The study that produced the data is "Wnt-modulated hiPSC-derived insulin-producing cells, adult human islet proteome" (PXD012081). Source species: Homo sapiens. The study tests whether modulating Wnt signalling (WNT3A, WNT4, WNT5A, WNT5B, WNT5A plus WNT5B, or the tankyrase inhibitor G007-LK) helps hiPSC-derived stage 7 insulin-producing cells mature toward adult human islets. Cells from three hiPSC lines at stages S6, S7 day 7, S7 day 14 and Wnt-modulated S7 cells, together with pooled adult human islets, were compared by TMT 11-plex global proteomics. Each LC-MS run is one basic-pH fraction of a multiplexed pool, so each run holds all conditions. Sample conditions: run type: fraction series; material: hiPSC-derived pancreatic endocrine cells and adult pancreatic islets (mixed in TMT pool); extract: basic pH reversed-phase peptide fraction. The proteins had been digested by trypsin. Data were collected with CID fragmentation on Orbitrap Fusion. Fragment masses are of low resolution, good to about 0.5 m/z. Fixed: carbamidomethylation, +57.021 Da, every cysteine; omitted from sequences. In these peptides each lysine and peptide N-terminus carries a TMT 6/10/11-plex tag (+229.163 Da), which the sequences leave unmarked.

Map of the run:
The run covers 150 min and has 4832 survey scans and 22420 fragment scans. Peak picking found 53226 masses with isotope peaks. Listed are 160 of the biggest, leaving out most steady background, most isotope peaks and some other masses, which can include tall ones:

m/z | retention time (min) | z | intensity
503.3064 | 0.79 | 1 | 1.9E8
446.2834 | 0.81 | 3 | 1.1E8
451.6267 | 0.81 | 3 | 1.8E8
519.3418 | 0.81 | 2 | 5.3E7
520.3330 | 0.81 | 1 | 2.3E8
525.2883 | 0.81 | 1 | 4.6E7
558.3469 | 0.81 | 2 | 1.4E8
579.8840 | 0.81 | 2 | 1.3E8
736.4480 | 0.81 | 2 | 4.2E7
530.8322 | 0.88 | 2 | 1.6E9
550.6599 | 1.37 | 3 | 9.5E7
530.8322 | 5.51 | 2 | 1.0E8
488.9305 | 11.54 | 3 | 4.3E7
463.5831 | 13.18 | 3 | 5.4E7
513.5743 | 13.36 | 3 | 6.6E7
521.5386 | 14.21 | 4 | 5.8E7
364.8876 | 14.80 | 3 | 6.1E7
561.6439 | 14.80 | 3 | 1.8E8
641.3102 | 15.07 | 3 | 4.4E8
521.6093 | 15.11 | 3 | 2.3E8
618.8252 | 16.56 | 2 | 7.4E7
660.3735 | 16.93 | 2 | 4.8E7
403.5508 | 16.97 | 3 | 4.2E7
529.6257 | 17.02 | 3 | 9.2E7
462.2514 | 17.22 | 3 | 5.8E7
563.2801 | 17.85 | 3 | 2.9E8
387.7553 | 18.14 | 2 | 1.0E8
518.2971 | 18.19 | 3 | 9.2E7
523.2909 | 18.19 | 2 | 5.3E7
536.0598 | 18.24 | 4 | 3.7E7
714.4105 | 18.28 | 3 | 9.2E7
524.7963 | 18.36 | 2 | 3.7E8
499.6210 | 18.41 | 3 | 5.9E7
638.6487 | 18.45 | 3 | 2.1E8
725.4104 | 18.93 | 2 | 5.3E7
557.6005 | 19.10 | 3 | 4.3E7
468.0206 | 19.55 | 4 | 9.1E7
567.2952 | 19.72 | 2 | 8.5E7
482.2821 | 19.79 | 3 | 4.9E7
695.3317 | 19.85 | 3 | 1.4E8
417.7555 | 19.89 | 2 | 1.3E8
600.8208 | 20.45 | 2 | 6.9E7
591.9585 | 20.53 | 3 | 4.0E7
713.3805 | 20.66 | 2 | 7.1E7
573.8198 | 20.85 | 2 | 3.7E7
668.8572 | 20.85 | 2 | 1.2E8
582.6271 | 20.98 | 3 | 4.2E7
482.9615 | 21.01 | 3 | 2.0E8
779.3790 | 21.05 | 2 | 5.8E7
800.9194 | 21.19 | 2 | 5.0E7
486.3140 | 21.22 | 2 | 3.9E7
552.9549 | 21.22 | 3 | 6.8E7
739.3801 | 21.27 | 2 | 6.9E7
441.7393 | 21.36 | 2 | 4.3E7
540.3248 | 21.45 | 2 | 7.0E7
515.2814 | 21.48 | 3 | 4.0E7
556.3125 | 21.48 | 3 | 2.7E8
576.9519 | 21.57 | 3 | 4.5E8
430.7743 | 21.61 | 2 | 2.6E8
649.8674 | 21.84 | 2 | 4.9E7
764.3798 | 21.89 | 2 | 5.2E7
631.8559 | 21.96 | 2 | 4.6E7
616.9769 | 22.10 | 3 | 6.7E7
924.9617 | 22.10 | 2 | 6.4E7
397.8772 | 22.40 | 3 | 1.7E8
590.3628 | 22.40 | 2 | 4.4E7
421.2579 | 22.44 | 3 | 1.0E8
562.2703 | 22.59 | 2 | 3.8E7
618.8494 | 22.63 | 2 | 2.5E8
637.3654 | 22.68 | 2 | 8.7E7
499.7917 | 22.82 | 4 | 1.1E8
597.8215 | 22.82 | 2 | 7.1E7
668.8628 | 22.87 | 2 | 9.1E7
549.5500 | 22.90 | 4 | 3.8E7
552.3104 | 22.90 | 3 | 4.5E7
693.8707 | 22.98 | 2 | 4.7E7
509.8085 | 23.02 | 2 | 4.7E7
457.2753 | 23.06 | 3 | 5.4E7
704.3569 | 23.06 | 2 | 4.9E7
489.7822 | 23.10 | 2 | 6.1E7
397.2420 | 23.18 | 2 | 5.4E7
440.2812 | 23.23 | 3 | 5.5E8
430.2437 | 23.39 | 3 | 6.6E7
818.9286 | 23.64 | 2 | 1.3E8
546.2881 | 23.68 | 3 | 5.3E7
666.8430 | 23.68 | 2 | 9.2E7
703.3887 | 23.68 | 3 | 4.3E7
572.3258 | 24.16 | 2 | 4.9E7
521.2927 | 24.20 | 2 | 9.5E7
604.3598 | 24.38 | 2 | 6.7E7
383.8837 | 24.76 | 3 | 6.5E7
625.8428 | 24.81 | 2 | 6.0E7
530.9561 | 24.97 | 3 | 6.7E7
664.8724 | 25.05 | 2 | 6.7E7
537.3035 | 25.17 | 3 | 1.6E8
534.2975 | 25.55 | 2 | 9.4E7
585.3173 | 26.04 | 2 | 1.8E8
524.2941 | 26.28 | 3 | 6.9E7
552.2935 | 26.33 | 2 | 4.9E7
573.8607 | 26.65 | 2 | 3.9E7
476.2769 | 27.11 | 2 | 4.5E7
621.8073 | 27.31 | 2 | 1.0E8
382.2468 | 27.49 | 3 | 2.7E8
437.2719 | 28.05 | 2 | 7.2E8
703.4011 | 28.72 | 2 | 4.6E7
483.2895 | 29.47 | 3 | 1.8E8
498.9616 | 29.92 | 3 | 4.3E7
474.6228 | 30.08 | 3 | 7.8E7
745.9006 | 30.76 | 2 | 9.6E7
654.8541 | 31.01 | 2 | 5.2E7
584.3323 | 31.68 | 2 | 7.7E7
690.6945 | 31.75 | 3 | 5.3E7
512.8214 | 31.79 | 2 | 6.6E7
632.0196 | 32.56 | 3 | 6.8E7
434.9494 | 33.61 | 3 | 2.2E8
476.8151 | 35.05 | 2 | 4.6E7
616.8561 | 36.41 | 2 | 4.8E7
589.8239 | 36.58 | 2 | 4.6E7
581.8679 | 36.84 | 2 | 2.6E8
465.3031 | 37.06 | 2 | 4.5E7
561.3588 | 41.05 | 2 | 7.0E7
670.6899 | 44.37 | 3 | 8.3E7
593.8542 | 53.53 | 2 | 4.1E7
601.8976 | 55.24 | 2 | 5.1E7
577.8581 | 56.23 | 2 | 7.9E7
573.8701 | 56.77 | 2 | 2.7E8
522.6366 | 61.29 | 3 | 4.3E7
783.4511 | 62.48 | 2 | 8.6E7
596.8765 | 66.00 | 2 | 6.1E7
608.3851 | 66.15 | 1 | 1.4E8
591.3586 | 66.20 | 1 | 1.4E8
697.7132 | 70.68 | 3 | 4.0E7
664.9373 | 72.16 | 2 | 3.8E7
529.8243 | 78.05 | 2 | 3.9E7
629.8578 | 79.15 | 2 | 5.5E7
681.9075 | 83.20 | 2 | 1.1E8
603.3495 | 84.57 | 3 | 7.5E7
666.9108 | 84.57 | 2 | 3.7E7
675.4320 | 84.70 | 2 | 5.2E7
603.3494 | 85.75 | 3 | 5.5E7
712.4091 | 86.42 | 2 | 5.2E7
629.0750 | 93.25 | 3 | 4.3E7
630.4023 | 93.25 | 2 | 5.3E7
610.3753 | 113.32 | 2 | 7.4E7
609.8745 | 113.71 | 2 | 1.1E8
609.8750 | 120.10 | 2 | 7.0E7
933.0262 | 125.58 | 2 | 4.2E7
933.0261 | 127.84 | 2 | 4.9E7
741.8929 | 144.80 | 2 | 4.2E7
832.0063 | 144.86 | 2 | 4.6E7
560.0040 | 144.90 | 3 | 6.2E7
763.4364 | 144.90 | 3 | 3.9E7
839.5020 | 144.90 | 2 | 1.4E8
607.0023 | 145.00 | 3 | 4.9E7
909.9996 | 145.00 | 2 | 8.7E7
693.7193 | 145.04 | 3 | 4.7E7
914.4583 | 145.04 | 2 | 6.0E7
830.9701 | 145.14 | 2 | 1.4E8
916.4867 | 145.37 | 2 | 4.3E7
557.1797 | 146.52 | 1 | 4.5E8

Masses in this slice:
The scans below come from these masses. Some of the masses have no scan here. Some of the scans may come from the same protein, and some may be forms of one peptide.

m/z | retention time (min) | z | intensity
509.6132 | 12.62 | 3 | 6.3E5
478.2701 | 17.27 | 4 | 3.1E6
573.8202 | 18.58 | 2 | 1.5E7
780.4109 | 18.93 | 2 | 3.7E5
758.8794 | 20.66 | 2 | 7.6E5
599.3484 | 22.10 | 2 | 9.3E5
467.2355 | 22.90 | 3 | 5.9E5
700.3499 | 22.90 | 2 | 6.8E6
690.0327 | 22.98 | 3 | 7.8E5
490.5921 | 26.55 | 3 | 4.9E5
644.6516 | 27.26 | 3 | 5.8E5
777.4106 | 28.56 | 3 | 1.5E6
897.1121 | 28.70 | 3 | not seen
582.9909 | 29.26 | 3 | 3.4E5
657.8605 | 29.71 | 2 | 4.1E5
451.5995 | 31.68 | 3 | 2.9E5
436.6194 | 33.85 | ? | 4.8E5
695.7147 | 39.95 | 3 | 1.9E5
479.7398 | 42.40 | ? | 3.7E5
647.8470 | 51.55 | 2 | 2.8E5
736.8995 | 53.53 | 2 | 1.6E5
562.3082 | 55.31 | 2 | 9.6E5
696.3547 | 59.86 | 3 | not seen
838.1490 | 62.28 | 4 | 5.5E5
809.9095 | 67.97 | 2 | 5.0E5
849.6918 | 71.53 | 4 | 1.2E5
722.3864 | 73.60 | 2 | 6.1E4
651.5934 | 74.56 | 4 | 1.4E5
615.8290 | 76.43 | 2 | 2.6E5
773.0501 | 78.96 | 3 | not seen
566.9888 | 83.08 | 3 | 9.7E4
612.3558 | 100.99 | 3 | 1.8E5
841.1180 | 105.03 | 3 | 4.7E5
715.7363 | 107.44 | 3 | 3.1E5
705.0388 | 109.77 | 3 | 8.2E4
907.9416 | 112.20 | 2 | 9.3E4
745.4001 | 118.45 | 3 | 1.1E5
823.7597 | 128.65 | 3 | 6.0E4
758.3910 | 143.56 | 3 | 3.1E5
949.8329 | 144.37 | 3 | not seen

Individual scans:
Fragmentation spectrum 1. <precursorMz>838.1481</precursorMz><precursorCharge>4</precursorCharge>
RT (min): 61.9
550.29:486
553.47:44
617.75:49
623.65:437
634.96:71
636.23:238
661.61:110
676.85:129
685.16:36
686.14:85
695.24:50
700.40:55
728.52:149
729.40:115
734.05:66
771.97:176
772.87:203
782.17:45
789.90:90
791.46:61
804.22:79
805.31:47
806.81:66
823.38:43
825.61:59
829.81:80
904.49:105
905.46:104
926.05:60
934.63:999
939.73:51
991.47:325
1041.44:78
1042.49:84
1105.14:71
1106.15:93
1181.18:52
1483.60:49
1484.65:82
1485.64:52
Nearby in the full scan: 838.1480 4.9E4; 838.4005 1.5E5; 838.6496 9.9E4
Identified fragments: 550.29 [y8++], 636.23 [y10++], 728.52 [y12++], 771.97 [y13++], 991.47 [y17++], 1041.44 [y18++], 804.22 [b5], 1483.60 [b10], 904.49 [b13++], 686.14 [b4-NH3], 805.31 [b5 isotope]
Proposed sequence: N(+0.98)DQDTWDYTNPNLSGQGDPGSNPNKR
Confidence: 55%
Competing matches: NDQ(+0.98)DTWDYTNPNLSGQGDPGSNPNKR (10%); NDQDTWDYTNPNLSGQGDPGSNPN(+0.98)KR (10%); NDQDTWDYTNPN(+0.98)LSGQGDPGSNPNKR (5%)
From: Heterogeneous nuclear ribonucleoprotein L (HNRNPL, P14866), if the peptide is right

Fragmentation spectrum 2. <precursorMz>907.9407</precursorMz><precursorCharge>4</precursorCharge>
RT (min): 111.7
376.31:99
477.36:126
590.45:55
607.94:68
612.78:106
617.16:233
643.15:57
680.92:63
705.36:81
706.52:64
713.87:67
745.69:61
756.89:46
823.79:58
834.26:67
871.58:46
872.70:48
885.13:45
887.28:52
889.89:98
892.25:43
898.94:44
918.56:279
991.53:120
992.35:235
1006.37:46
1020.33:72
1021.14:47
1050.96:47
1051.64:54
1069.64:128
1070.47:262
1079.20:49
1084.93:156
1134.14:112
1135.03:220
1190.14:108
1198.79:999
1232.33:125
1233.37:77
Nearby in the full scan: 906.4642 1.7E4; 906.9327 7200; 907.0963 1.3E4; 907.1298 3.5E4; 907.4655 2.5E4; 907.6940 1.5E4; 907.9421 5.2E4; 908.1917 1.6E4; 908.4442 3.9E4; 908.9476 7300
Identified fragments: 376.31 [y1], 477.36 [y2], 590.45 [y3], 705.36 [y4], 834.26 [y5], 1006.37 [y7], 680.92 [y10++], 617.16 [b3], 918.56 [b12++], 992.35 [b13++], 1020.33 [b14++], 1070.47 [b15++], 1135.03 [b16++], 1198.79 [b17++], 1232.33 [y9 or b9-NH3]
Proposed sequence: NICEGGEEMDNKFGVEQPEGDEDLTK selected as M+1
Confidence: 75%
Competing matches: N(+0.98)ICEGGEEMDNKFGVEQPEGDEDLTK (15%)
From: DNA-directed RNA polymerase II subunit RPB1 (POLR2A, P24928)

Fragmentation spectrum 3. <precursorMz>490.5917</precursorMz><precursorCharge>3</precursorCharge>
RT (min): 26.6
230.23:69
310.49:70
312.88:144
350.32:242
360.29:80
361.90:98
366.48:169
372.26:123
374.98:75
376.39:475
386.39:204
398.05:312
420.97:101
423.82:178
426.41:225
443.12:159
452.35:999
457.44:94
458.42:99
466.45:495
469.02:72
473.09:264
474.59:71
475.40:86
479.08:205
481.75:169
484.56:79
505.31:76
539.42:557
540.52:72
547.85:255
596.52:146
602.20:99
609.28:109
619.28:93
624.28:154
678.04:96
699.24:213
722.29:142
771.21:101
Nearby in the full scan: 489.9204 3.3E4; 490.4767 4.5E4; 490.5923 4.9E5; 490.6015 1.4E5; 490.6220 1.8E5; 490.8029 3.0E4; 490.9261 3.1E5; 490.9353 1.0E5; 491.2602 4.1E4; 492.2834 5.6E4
Identified fragments: 376.39 [y1], 539.42 [y2], 699.24 [y3], 350.32 [y3++], 423.82 [y4++], 624.28 [b4], 312.88 [b4++], 771.21 [b5], 386.39 [b5++], 466.45 [b6++], 547.85 [b7++], 484.56 [prec-H2O+++], 540.52 [y2 isotope]
Proposed sequence: HN(+0.98)AAFCYK
Confidence: 90%
Competing matches: none
From: Sorbitol dehydrogenase (SORD, Q00796)

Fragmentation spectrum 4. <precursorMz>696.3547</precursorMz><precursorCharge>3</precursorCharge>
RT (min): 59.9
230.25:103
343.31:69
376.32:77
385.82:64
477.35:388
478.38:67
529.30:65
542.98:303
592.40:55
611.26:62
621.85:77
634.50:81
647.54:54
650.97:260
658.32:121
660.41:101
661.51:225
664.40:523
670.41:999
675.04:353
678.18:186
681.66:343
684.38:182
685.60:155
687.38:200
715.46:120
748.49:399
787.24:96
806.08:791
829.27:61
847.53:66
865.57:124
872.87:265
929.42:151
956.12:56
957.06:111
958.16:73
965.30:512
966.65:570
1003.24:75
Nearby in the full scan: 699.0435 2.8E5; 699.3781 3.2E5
Identified fragments: 376.32 [y1], 477.35 [y2], 592.40 [y3], 542.98 [y9++], 650.97 [y11++], 715.46 [y12++], 829.27 [y14++], 872.87 [y15++], 343.31 [b1], 529.30 [b3], 658.32 [b4], 787.24 [b5], 670.41 [b11++], 806.08 [b14++], 661.51 [b11-H2O++], 847.53 [b15-H2O++], 748.49 [y5 or b13++], 478.38 [y2 isotope]
Proposed sequence: LSVEESEAAGDGVDTK, carrying a sodium ion in place of a proton (+21.982 Da) at an undetermined site
Confidence: 90%
Competing matches: none
From: Nuclear autoantigenic sperm protein (NASP, P49321)

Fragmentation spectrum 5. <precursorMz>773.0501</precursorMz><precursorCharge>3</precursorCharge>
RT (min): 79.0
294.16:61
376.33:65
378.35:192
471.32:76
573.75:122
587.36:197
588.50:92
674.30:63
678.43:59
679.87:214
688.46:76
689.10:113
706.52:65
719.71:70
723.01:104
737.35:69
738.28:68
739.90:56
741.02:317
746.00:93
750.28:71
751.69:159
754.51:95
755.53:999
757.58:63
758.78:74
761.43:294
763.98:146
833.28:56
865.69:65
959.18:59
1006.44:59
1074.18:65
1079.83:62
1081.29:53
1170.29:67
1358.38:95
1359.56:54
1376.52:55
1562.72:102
Identified fragments: 376.33 [y1], 587.36 [y3], 294.16 [y3++], 755.53 [y5], 378.35 [y5++], 471.32 [y6++], 674.30 [b4], 1376.52 [b11], 689.10 [b11++], 1562.72 [b12], 737.35 [y5-H2O], 679.87 [y10++ or b11-H2O++], 1358.38 [y10 or b11-H2O]
Proposed sequence: AEDEGDLDTNSWPAPNK
Confidence: 90%
Competing matches: none
From: Nonsense-mediated mRNA decay factor SMG8 (SMG8, Q8ND04)

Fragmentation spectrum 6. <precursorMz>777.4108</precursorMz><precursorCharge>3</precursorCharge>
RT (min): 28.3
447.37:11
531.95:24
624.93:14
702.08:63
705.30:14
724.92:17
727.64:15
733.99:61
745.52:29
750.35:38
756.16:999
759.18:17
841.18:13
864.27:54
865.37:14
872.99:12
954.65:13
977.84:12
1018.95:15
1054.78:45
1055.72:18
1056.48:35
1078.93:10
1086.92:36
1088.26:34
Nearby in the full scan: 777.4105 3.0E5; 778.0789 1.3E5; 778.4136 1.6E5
Identified fragments: 531.95 [y5++], 733.99 [y9++], 864.27 [b5], 865.37 [b5 isotope]
Proposed sequence: EQVYDAM(+15.99)GEKEEAK
Confidence: 90%
Competing matches: none
From: Nuclear autoantigenic sperm protein (NASP, P49321)

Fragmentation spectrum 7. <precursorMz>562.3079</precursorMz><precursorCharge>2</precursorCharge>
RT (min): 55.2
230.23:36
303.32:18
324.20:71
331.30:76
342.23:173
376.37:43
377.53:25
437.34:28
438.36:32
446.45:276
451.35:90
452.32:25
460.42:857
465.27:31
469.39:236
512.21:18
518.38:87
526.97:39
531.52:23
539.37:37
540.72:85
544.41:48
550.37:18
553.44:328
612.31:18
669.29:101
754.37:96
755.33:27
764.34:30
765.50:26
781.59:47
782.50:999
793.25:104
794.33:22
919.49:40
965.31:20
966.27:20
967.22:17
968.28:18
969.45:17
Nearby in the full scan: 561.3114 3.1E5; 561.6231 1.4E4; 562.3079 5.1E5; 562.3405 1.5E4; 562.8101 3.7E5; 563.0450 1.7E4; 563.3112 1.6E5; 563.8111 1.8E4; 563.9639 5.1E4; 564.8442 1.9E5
Identified fragments: 342.23 [y2], 793.25 [y7], 331.30 [b1], 612.31 [b4], 669.29 [b5], 782.50 [b6], 919.49 [b7], 460.42 [b7++], 324.20 [y2-H2O], 437.34 [y3-H2O], 764.34 [b6-H2O], 451.35 [b7-H2O++], 303.32 [a1], 754.37 [a6], 553.44 [prec-H2O++], 794.33 [y7 isotope]
Proposed sequence: TPPSGLHW
Confidence: 70%
Competing matches: none
From: Polymerase delta-interacting protein 2 (POLDIP2, Q9Y2S7), if the peptide is right

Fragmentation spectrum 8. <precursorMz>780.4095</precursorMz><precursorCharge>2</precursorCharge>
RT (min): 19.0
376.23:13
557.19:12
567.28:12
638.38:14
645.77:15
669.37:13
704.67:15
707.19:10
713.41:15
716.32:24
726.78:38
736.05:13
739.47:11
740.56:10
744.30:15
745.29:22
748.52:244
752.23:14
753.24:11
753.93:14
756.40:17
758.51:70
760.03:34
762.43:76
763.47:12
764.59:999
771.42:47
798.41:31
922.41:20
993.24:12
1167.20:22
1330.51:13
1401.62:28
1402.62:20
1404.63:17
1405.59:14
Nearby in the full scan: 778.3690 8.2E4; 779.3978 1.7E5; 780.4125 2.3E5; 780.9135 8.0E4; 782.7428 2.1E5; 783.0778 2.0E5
Identified fragments: 762.43 [y5], 798.41 [b5], 745.29 [y5-NH3], 771.42 [prec-H2O++], 763.47 [y5 isotope]
Proposed sequence: YSSACPSTTK
Confidence: 90%
Competing matches: none
From: Isoform 4 of Microtubule-associated protein 2 (MAP2, P11137-4)

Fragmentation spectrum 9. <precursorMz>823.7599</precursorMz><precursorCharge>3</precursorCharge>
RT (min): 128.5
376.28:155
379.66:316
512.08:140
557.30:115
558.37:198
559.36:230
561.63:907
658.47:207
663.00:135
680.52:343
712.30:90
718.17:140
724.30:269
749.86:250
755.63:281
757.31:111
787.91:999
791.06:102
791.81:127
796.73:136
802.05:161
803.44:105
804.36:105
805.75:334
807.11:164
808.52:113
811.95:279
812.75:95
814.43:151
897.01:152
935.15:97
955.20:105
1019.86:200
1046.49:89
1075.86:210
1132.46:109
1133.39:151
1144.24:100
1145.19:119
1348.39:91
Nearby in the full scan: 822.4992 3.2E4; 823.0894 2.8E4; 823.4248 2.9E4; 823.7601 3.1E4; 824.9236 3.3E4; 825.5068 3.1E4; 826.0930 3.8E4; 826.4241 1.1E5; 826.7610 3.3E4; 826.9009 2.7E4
Identified fragments: 658.47 [b2], 379.66 [b3++], 512.08 [b6++], 561.63 [b7++], 718.17 [b10++], 897.01 [b13++], 1075.86 [b16++], 559.36 [a1], 1132.46 [b17++ or y9-NH3]
Proposed sequence: KAVPPAVPTDDGWDNQNW selected as M+1
Confidence: 65%
Competing matches: KAVPPAVPTDDGWDN(+0.98)QNW (15%); KAVPPAVPTDDGWDNQN(+0.98)W (15%)
From: ADP-ribosylation factor GTPase-activating protein 1 (ARFGAP1, Q8N6T3)

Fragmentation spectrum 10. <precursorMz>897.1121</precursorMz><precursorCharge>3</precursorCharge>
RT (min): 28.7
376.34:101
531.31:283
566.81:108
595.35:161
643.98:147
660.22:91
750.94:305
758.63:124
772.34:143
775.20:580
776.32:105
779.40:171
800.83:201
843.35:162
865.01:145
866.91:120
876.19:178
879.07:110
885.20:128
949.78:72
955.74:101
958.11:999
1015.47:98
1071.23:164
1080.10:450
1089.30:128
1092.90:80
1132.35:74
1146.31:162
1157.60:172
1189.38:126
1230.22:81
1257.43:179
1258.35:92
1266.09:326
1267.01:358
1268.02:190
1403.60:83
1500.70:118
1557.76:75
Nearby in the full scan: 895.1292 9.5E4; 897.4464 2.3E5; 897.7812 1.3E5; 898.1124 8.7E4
Identified fragments: 376.34 [y1], 1089.30 [y7], 1146.31 [y8], 1403.60 [y10], 1500.70 [y11], 750.94 [y11++], 1557.76 [y12], 958.11 [y13++], 1015.47 [y14++], 1080.10 [y15++], 758.63 [y16+++], 531.31 [b3], 660.22 [b4], 775.20 [b5], 1132.35 [b6], 566.81 [b6++], 1189.38 [b7], 595.35 [b7++], 643.98 [b8++], 772.34 [b10++], 800.83 [b11++], 955.74 [b14++], 1092.90 [b16++], 1157.60 [b17++], 876.19 [y5-NH3], 949.78 [y13-NH3++], 779.40 [y12++ or y4], 776.32 [b5 isotope]
Proposed sequence: GEDEDKGPPCGPVNCNEK
Confidence: 99%
Competing matches: none
From: Proteasome activator complex subunit 1 (PSME1, Q06323)

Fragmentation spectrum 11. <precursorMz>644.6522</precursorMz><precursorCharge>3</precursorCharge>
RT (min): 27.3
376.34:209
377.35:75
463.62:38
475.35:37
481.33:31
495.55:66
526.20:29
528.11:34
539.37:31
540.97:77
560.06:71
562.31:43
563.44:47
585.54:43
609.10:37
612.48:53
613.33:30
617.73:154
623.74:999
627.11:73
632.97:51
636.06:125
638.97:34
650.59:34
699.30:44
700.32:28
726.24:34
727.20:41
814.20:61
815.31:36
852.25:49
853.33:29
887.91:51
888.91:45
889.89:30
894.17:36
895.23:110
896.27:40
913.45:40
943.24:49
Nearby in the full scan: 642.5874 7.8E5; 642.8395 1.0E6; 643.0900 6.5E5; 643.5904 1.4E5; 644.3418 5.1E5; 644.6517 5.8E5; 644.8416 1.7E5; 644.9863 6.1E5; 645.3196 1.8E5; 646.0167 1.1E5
Identified fragments: 699.30 [y3], 814.20 [y4], 943.24 [y5], 852.25 [b5], 617.73 [b8++], 815.31 [y4 isotope], 853.33 [b5 isotope]
Proposed sequence: YAM(+15.99)QLHEDCYK
Confidence: 99%
Competing matches: none
From: Nonsense-mediated mRNA decay factor SMG8 (SMG8, Q8ND04)

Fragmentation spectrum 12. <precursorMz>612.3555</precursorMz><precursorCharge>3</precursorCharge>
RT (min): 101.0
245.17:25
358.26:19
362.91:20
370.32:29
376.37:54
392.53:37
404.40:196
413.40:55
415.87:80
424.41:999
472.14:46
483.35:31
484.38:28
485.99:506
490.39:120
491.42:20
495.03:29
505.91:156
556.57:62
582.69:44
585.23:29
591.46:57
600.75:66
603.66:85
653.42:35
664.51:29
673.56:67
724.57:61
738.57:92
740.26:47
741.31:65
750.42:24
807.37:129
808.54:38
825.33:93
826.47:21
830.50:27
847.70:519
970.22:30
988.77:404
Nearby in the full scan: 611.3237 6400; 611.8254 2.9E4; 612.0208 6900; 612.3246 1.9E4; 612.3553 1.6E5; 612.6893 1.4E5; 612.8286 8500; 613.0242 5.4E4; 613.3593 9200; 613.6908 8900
Identified fragments: 376.37 [y1], 490.39 [y2], 603.66 [y3], 750.42 [y4], 847.70 [y5], 424.41 [y5++], 505.91 [y6++], 556.57 [y7++], 483.35 [b3], 582.69 [b4], 653.42 [b5], 724.57 [b6], 413.40 [b7++], 988.77 [b8], 495.03 [b8++], 673.56 [b11++], 404.40 [b7-H2O++], 485.99 [b8-H2O++], 664.51 [b11-H2O++], 491.42 [y2 isotope]
Proposed sequence: VGPVAATYPM(+15.99)LNK
Confidence: 99%
Competing matches: none
From: Inositol-3-phosphate synthase 1 (ISYNA1, Q9NPH2)

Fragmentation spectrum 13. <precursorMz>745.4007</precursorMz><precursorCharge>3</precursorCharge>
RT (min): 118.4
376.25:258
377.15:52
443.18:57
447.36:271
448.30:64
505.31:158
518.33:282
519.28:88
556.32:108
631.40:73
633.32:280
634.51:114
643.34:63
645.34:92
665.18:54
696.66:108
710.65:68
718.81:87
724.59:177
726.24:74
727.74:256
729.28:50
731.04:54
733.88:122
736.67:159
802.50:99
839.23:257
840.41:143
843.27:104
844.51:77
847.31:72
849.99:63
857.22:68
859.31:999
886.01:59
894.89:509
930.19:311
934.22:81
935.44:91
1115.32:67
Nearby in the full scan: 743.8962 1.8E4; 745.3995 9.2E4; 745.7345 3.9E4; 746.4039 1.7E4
Identified fragments: 376.25 [y1], 447.36 [y2], 518.33 [y3], 631.40 [y4], 696.66 [y10++], 645.34 [b3], 802.50 [b11++], 859.31 [b12++], 894.89 [b13++], 930.19 [b14++], 729.28 [b10-H2O++], 849.99 [b12-H2O++], 377.15 [y1 isotope], 448.30 [y2 isotope]
Proposed sequence: TQWPTPQEYDQLAAK
Confidence: 99%
Competing matches: none
From: Zinc fingers and homeoboxes protein 2 (ZHX2, Q9Y6X8)

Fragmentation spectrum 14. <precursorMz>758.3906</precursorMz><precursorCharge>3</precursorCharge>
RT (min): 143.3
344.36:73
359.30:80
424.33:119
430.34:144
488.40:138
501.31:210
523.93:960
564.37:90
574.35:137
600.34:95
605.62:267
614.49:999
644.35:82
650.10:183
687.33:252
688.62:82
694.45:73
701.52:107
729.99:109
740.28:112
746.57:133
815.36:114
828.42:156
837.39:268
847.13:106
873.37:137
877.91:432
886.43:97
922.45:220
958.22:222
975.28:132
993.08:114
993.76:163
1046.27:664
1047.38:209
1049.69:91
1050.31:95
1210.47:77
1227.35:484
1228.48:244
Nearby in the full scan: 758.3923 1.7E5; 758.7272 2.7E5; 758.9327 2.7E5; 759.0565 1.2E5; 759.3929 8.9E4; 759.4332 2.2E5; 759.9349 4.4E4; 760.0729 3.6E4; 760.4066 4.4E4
Identified fragments: 359.30 [y3], 430.34 [y4], 600.34 [y6], 701.52 [y7], 815.36 [y8], 886.43 [y9], 1227.35 [y12], 614.49 [y12++], 650.10 [y13++], 574.35 [b3], 687.33 [b4], 344.36 [b4++], 424.33 [b5++], 975.28 [b6], 488.40 [b6++], 1046.27 [b7], 523.93 [b7++], 694.45 [b10++], 729.99 [b11++], 837.39 [b13++], 922.45 [b15++], 993.76 [b17++], 1050.31 [b18++], 1210.47 [y12-NH3], 828.42 [b13-H2O++], 877.91 [b14-H2O++], 501.31 [y5 or y10++], 1047.38 [b7 isotope], 1228.48 [y12 isotope]
Proposed sequence: ALCLCQAPEDANTVAAALR
Confidence: 99%
Competing matches: none
From: Bifunctional peptidase and arginyl-hydroxylase JMJD5 (KDM8, Q8N371)

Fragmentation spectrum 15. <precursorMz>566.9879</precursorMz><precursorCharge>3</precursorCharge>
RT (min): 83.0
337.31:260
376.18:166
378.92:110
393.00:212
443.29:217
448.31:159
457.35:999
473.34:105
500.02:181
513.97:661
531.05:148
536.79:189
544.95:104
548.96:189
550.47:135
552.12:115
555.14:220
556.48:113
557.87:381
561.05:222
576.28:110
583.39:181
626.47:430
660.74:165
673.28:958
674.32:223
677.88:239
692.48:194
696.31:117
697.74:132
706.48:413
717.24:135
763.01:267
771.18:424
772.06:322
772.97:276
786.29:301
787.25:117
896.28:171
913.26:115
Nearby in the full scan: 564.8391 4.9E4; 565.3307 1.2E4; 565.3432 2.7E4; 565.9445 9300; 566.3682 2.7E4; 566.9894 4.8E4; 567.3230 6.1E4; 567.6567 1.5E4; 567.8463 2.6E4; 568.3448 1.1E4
Identified fragments: 448.31 [y3], 576.28 [y4], 673.28 [y5], 337.31 [y5++], 786.29 [y6], 550.47 [y9++], 677.88 [y11++], 393.00 [b5++], 457.35 [b6++], 513.97 [b7++], 626.47 [b9++], 706.48 [b10++], 763.01 [b11++], 583.39 [b3-NH3], 473.34 [a2], 561.05 [prec-H2O+++], 674.32 [y5 isotope], 787.25 [y6 isotope]
Proposed sequence: DRVLAELPQCLR
Confidence: 99%
Competing matches: none
From: Ras-related protein Rab-34 (RAB34, Q9BZG1)

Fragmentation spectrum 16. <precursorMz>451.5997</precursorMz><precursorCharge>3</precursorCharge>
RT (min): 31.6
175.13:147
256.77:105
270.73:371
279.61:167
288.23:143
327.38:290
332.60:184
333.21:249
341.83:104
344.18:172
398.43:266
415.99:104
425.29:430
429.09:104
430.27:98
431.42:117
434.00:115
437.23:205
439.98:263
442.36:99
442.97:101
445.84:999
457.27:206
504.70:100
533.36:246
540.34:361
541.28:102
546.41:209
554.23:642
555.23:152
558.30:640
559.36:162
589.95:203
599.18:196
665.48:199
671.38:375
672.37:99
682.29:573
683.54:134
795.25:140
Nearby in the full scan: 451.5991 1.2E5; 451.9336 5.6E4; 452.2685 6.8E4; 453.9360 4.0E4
Identified fragments: 175.13 [y1], 288.23 [y2], 425.29 [y3], 554.23 [y4], 682.29 [y5], 341.83 [y5++], 398.43 [y6++], 344.18 [b1], 457.27 [b2], 558.30 [b3], 671.38 [b4], 533.36 [b7++], 589.95 [b8++], 540.34 [b3-H2O], 327.38 [b4-H2O++], 445.84 [prec-H2O+++], 555.23 [y4 isotope], 559.36 [b3 isotope], 672.37 [b4 isotope]
Proposed sequence: NLTLQEHLR
Confidence: 99%
Competing matches: none
From: Centrosomal protein of 85 kDa (CEP85, Q6P2H3)

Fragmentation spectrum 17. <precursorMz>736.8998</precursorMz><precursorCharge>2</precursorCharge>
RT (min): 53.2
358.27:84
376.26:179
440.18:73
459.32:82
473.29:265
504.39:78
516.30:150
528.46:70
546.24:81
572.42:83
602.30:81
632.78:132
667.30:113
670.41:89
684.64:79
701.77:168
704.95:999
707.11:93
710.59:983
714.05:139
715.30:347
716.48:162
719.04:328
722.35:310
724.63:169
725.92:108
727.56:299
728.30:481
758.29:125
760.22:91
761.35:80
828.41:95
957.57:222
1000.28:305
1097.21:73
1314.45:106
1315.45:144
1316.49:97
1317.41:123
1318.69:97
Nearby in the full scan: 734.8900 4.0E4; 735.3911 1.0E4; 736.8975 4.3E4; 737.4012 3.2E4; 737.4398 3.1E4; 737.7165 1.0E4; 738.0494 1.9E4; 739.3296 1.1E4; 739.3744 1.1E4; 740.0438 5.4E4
Identified fragments: 516.30 [y4], 758.29 [y6], 1000.28 [y8], 358.27 [b2], 473.29 [b3], 602.30 [b4], 715.30 [b5], 828.41 [b6], 957.57 [b7], 728.30 [prec-H2O++], 716.48 [b5 isotope]
Proposed sequence: AGDEILEINNR
Confidence: 99%
Competing matches: none
From: Rho guanine nucleotide exchange factor TIAM1 (TIAM1, Q13009)

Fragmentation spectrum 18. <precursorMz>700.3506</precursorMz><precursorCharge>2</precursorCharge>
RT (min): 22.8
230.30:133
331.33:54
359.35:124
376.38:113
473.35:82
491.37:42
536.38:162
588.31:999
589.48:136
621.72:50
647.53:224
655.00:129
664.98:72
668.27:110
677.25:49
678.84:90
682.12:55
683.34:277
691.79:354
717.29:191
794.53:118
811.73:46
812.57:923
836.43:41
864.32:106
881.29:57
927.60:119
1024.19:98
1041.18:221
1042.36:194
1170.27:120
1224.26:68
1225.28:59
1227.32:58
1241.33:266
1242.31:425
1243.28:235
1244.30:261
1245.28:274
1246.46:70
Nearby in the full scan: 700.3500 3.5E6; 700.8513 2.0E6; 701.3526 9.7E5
Identified fragments: 376.38 [y1], 536.38 [y2], 683.34 [y3], 812.57 [y4], 927.60 [y5], 473.35 [b2], 588.31 [b3], 717.29 [b4], 864.32 [b5], 794.53 [y4-H2O], 331.33 [a1], 836.43 [a5], 359.35 [b1 or y1-NH3], 691.79 [prec-H2O++], 589.48 [b3 isotope]
Proposed sequence: ENDEFCK
Confidence: 99%
Competing matches: none
From: Sorbitol dehydrogenase (SORD, Q00796)

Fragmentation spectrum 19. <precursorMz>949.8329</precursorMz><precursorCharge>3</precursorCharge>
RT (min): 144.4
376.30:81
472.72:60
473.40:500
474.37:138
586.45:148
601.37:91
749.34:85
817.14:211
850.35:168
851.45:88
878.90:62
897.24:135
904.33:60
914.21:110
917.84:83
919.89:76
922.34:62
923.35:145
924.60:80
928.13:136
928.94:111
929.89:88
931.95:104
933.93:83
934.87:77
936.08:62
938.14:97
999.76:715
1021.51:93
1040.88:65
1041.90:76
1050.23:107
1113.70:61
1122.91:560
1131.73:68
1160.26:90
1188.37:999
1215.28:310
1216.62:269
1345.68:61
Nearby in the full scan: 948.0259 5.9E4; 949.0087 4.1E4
Identified fragments: 376.30 [y1], 473.40 [y2], 586.45 [y3], 749.34 [y4], 850.35 [y5], 817.14 [y12++], 938.14 [y14++], 601.37 [b3], 999.76 [b15++], 1050.23 [b16++], 1131.73 [b17++], 933.93 [b14-H2O++], 1122.91 [b17-H2O++], 1188.37 [y18++ or b18++], 474.37 [y2 isotope], 851.45 [y5 isotope]
Proposed sequence: DQQPQM(+15.99)ELPLQGCNITYIPK
Confidence: 90%
Competing matches: none
From: Actin filament-associated protein 1 (AFAP1, Q8N556)

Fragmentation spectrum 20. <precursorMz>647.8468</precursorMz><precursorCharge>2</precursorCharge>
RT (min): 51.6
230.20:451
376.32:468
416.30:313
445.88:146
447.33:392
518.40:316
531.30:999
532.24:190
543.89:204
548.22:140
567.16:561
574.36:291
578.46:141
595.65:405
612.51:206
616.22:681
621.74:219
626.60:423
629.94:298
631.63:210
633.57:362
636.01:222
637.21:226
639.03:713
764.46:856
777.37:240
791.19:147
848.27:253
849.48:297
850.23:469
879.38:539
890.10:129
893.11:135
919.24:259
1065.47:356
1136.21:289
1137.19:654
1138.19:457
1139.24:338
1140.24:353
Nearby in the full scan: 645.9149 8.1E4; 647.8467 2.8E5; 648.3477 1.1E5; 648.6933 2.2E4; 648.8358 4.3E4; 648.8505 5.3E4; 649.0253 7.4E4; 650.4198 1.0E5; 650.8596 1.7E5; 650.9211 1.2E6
Identified fragments: 376.32 [y1], 447.33 [y2], 518.40 [y3], 764.46 [y5], 879.38 [y6], 416.30 [b1], 531.30 [b2], 777.37 [b4], 848.27 [b5], 639.03 [prec-H2O++], 532.24 [b2 isotope]
Proposed sequence: WDDMAAK
Confidence: 98%
Competing matches: none
From: Nucleosome-remodeling factor subunit BPTF (BPTF, Q12830)

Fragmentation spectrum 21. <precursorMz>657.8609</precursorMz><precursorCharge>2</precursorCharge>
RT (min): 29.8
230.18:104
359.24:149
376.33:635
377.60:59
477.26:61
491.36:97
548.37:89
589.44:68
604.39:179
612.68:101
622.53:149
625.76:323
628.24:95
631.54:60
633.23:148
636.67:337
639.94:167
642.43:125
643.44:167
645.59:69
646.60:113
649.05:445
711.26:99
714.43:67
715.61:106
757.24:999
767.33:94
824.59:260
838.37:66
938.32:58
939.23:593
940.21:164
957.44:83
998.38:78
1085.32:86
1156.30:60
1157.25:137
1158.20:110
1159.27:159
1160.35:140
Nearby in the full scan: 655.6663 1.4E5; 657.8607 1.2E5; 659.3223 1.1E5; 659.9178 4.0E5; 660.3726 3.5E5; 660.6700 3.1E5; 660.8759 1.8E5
Identified fragments: 376.33 [y1], 491.36 [y2], 604.39 [y3], 767.33 [y4], 838.37 [y5], 998.38 [y6], 477.26 [b2], 548.37 [b3], 711.26 [b4], 824.59 [b5], 939.23 [b6], 359.24 [y1-NH3], 649.05 [prec-H2O++], 940.21 [b6 isotope]
Proposed sequence: SCAYLDK
Confidence: 99%
Competing matches: none
From: RING-type E3 ubiquitin-protein ligase PPIL2 (PPIL2, Q13356)

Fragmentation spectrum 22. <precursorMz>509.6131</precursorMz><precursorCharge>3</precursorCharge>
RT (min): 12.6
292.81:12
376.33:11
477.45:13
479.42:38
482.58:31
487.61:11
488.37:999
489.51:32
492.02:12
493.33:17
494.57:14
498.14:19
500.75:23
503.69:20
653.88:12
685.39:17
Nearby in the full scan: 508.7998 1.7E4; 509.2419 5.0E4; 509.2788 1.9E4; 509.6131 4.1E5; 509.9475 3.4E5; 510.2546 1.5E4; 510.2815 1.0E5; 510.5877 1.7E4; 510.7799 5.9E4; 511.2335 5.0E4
Identified fragments: 488.37 [y2-NH3], 489.51 [y2-NH3 isotope]
Proposed sequence: M(+15.99)RDLSSSEK
Confidence: 90%
Competing matches: none
From: Dynactin subunit 1 (DCTN1, Q14203)

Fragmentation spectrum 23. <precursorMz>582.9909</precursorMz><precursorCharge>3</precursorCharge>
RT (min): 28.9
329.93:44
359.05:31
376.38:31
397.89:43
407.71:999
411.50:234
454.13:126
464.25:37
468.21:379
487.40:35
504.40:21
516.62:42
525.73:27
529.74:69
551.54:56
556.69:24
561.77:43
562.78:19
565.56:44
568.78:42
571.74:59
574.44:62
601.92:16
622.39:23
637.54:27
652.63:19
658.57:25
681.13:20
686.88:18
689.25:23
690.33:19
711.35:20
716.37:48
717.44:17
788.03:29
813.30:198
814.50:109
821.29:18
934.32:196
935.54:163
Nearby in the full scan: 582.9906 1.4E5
Identified fragments: 376.38 [y1], 504.40 [y2], 716.37 [y4], 813.30 [y5], 407.71 [y5++], 411.50 [b4++], 934.32 [b5], 468.21 [b5++], 622.39 [b8++], 717.44 [y4 isotope]
Proposed sequence: YHQYIPPDQK
Confidence: 99%
Competing matches: none
From: Myocardin-related transcription factor A (MRTFA, Q969V6) (or a close relative)

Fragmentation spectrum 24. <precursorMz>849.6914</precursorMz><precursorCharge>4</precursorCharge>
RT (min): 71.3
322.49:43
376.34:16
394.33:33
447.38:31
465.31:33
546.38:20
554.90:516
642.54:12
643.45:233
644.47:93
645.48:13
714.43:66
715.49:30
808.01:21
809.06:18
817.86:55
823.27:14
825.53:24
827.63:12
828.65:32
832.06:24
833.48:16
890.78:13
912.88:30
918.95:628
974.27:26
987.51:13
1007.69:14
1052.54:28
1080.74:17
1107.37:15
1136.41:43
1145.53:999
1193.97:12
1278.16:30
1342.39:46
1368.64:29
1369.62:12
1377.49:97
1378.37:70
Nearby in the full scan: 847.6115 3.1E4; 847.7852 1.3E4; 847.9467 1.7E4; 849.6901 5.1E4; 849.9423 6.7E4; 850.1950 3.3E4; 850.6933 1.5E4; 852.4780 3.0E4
Identified fragments: 447.38 [y2], 643.45 [y4], 322.49 [y4++], 714.43 [y5], 832.06 [y20+++], 974.27 [b8], 1145.53 [b18++], 1377.49 [b23++], 644.47 [y4 isotope], 715.49 [y5 isotope]
Proposed sequence: LASAEDSAPADKDEDEGEPPAQAPVAK
Confidence: 99%
Competing matches: none
From: Isoform 2 of Coiled-coil and C2 domain-containing protein 1B (CC2D1B, Q5T0F9-2)

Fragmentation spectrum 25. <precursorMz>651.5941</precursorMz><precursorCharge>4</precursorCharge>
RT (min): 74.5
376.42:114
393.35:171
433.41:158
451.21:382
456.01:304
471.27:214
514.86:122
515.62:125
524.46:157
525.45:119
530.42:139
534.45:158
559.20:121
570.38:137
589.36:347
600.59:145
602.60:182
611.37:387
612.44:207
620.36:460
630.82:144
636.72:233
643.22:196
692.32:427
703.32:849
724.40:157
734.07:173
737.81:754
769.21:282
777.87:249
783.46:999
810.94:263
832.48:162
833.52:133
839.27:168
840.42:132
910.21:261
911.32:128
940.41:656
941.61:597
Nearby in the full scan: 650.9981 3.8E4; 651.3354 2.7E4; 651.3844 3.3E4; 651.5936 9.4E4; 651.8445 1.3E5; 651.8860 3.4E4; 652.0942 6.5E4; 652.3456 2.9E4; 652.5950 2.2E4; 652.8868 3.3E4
Identified fragments: 611.37 [y5], 724.40 [y6], 839.27 [y7], 940.41 [y8], 600.59 [y10++], 910.21 [y17++], 393.35 [b3++], 451.21 [b4++], 514.86 [b6++], 703.32 [b10++], 832.48 [b12++], 612.44 [y5 isotope]
Proposed sequence: KPTDGASSSN(+0.98)CVTDISHLVR
Confidence: 40%
Competing matches: none
From: Nuclear autoantigenic sperm protein (NASP, P49321), if the peptide is right

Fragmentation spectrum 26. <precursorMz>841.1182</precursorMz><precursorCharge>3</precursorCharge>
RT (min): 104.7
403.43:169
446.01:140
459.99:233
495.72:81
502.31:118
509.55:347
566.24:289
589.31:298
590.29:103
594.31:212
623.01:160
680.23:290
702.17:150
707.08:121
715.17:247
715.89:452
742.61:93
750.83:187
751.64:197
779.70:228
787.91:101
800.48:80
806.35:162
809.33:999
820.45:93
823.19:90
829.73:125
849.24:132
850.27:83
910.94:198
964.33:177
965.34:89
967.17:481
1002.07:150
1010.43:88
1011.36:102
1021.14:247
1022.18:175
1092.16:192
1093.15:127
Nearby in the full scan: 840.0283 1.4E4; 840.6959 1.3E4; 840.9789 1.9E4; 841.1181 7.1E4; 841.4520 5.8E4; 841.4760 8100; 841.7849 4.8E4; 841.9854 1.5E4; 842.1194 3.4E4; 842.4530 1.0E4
Identified fragments: 502.31 [y4], 589.31 [y5], 702.17 [y6], 849.24 [y7], 964.33 [y18++], 594.31 [b4], 806.35 [b6], 509.55 [b8++], 680.23 [b11++], 715.89 [b12++], 751.64 [b13++], 910.94 [b16++], 967.17 [b17++], 1010.43 [b18++], 566.24 [b9++ or a4], 590.29 [y5 isotope], 850.27 [y7 isotope]
Proposed sequence: VAGHPN(+0.98)IVINNAAGNFISPTER
Confidence: 40%
Competing matches: VAGHPNIVINNAAGN(+0.98)FISPTER (35%); VAGHPNIVINN(+0.98)AAGNFISPTER (10%); VAGHPNIVIN(+0.98)NAAGNFISPTER (5%)
From: 2,4-dienoyl-CoA reductase [(3E)-enoyl-CoA-producing], mitochondrial (DECR1, Q16698)

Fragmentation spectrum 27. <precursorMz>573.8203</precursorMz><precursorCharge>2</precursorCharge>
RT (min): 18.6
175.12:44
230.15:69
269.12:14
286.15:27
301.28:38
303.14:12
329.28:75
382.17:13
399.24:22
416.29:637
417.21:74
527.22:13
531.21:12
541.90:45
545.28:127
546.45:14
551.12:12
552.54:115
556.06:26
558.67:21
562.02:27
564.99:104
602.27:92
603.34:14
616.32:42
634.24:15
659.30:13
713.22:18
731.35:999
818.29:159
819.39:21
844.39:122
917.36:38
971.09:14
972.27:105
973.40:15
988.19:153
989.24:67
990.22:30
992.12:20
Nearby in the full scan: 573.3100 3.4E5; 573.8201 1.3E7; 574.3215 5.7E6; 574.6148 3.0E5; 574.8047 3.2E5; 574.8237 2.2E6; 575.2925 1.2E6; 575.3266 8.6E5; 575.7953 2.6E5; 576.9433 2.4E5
Identified fragments: 175.12 [y1], 303.14 [y2], 602.27 [y5], 731.35 [y6], 818.29 [y7], 329.28 [b1], 545.28 [b3], 616.32 [b4], 844.39 [b6], 286.15 [y2-NH3], 301.28 [a1], 416.29 [b2 or y3], 564.99 [prec-H2O++], 546.45 [b3 isotope], 603.34 [y5 isotope], 819.39 [y7 isotope]
Proposed sequence: VSEADIQR
Confidence: 99%
Competing matches: none
From: Neuroendocrine protein 7B2 (SCG5, P05408)

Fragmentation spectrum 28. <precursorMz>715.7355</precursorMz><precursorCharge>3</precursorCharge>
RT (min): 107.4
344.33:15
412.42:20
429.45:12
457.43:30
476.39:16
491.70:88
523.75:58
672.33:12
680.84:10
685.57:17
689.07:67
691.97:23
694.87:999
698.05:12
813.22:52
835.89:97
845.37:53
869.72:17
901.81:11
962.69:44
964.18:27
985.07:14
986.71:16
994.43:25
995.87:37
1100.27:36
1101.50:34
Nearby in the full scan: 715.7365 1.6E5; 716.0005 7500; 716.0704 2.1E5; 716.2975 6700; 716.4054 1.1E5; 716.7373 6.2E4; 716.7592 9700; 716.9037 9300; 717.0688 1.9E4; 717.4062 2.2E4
Identified fragments: 523.75 [y7++], 845.37 [y13++], 344.33 [b1], 457.43 [b2], 835.89 [b11++]
Proposed sequence: NIPMSVNDIVKPGM(+15.99)R
Confidence: 90%
Competing matches: none
From: DnaJ homolog subfamily B member 4 (DNAJB4, Q9UDY4)

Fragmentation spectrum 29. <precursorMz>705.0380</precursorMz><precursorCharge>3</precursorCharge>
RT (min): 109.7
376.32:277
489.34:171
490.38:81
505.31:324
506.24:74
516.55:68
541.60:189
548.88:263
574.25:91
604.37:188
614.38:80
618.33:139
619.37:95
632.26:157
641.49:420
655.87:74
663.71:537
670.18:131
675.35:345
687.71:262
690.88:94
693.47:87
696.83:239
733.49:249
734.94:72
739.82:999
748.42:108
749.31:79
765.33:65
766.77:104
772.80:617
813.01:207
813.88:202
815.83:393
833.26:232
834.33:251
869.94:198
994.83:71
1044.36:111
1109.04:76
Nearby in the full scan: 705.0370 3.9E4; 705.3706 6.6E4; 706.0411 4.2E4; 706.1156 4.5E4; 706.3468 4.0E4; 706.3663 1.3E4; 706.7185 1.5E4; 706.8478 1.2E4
Identified fragments: no assignments
Proposed sequence: not identified

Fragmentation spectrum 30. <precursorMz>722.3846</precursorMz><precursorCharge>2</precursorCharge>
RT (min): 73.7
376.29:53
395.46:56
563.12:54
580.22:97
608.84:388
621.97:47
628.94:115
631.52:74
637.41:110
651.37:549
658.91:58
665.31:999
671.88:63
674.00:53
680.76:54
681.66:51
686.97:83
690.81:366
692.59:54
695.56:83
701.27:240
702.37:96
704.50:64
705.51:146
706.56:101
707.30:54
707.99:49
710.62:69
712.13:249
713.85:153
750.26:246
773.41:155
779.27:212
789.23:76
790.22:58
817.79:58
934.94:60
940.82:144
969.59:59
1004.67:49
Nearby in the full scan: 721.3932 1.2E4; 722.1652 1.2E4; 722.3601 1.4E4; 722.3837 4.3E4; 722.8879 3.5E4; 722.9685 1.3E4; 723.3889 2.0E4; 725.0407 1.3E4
Identified fragments: no assignments
Proposed sequence: not identified

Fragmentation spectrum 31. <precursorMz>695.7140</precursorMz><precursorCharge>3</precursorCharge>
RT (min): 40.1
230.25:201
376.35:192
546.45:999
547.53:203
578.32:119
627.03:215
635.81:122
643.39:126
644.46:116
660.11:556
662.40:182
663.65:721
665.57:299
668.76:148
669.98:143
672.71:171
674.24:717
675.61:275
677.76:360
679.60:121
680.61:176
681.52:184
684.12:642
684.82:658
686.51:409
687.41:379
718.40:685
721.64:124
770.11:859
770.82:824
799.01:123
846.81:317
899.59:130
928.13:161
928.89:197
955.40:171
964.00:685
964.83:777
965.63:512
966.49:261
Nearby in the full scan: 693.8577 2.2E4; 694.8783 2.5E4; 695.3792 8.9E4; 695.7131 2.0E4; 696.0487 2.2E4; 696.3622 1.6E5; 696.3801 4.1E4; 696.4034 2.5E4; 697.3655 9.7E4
Identified fragments: 376.35 [y1], 546.45 [y3], 718.40 [y5], 627.03 [b7++], 684.82 [b8++], 770.82 [b10++], 799.01 [b11++], 643.39 [y4-H2O], 675.61 [b8-H2O++], 578.32 [a4], 846.81 [y12++ or b12-H2O++], 547.53 [y3 isotope]
Proposed sequence: YGGVCKEDGDGLK
Confidence: 99%
Competing matches: none
From: Tomoregulin-1 (TMEFF1, Q8IYR6)

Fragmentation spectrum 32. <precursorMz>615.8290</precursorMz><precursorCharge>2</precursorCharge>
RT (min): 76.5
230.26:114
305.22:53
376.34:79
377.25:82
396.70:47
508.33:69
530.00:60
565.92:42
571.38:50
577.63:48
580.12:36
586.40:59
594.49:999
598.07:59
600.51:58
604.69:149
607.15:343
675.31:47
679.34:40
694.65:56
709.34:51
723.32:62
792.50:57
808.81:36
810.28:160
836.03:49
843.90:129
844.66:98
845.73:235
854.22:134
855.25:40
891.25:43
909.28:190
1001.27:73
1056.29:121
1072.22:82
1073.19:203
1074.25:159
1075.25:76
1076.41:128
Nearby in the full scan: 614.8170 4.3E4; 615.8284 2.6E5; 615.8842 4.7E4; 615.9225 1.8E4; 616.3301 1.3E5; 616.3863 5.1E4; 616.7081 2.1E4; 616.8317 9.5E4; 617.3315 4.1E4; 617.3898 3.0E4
Identified fragments: 723.32 [y6], 854.22 [y7], 377.25 [b1], 508.33 [b2], 709.34 [b4], 810.28 [b5], 909.28 [b6], 1056.29 [b7], 891.25 [b6-H2O], 607.15 [prec-H2O++], 855.25 [y7 isotope]
Proposed sequence: FMSNTVFR
Confidence: 99%
Competing matches: none
From: Phosphatidylinositol 4-phosphate 5-kinase type-1 gamma (PIP5K1C, O60331)

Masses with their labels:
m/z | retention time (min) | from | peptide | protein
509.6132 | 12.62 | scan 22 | M(+15.99)RDLSSSEK | DCTN1
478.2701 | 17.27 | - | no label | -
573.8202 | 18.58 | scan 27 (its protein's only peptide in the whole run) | VSEADIQR | SCG5 (rests on one peptide)
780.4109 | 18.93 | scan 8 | YSSACPSTTK | MAP2
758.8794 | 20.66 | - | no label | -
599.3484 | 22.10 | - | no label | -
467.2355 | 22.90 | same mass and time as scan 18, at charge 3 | ENDEFCK | SORD
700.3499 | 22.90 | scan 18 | ENDEFCK | SORD
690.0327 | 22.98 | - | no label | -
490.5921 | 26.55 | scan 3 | HN(+0.98)AAFCYK | SORD
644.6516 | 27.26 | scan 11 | YAM(+15.99)QLHEDCYK | SMG8
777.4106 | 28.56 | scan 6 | EQVYDAM(+15.99)GEKEEAK | NASP
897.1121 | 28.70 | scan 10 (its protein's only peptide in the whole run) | GEDEDKGPPCGPVNCNEK | PSME1 (rests on one peptide)
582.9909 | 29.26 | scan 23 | YHQYIPPDQK | MRTFA (or a close relative)
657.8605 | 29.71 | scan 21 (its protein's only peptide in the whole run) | SCAYLDK | PPIL2 (rests on one peptide)
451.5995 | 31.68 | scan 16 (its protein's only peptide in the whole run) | NLTLQEHLR | CEP85 (rests on one peptide)
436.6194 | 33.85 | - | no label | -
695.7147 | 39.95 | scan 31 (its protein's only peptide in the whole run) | YGGVCKEDGDGLK | TMEFF1 (rests on one peptide)
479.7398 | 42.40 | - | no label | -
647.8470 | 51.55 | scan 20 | WDDMAAK | BPTF
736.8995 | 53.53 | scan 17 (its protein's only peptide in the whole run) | AGDEILEINNR | TIAM1 (rests on one peptide)
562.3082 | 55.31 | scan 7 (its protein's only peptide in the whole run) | TPPSGLHW (uncertain) | POLDIP2, if the peptide is right (rests on one peptide)
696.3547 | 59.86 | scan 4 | LSVEESEAAGDGVDTK plus a sodium ion in place of a proton (+21.982 Da), site not determined | NASP
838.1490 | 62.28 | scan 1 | N(+0.98)DQDTWDYTNPNLSGQGDPGSNPNKR (uncertain) | HNRNPL, if the peptide is right
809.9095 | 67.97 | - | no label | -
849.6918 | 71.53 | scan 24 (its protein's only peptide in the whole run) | LASAEDSAPADKDEDEGEPPAQAPVAK | CC2D1B (rests on one peptide)
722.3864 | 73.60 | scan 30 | no label | -
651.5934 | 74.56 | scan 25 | KPTDGASSSN(+0.98)CVTDISHLVR (only a guess) | NASP, if the peptide is right
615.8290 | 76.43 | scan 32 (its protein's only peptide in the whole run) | FMSNTVFR | PIP5K1C (rests on one peptide)
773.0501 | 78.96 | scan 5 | AEDEGDLDTNSWPAPNK | SMG8
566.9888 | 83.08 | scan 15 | DRVLAELPQCLR | RAB34
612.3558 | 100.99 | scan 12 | VGPVAATYPM(+15.99)LNK | ISYNA1
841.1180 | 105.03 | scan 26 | VAGHPN(+0.98)IVINNAAGNFISPTER (site uncertain) | DECR1
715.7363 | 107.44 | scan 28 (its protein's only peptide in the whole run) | NIPMSVNDIVKPGM(+15.99)R | DNAJB4 (rests on one peptide)
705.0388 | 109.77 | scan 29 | no label | -
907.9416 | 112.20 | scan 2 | NICEGGEEMDNKFGVEQPEGDEDLTK selected as M+1 (uncertain) | POLR2A
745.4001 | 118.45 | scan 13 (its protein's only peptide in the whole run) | TQWPTPQEYDQLAAK | ZHX2 (rests on one peptide)
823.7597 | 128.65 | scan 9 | KAVPPAVPTDDGWDNQNW selected as M+1 (uncertain) | ARFGAP1
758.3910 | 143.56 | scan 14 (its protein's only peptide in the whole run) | ALCLCQAPEDANTVAAALR | KDM8 (rests on one peptide)
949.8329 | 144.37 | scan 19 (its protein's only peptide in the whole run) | DQQPQM(+15.99)ELPLQGCNITYIPK | AFAP1 (rests on one peptide)

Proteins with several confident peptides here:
- Scans 3 and 18: 2 peptides of Sorbitol dehydrogenase (SORD, Q00796). These scans cover residues 101-107 and 135-142 of its 357 residues.
- Scans 4 and 6: 2 peptides of Nuclear autoantigenic sperm protein (NASP, P49321). These scans cover residues 145-158 and 427-442 of its 788 residues. Scan 25 may belong here too.
- Scans 5 and 11: 2 peptides of Nonsense-mediated mRNA decay factor SMG8 (SMG8, Q8ND04). These scans cover residues 547-557 and 806-822 of its 991 residues.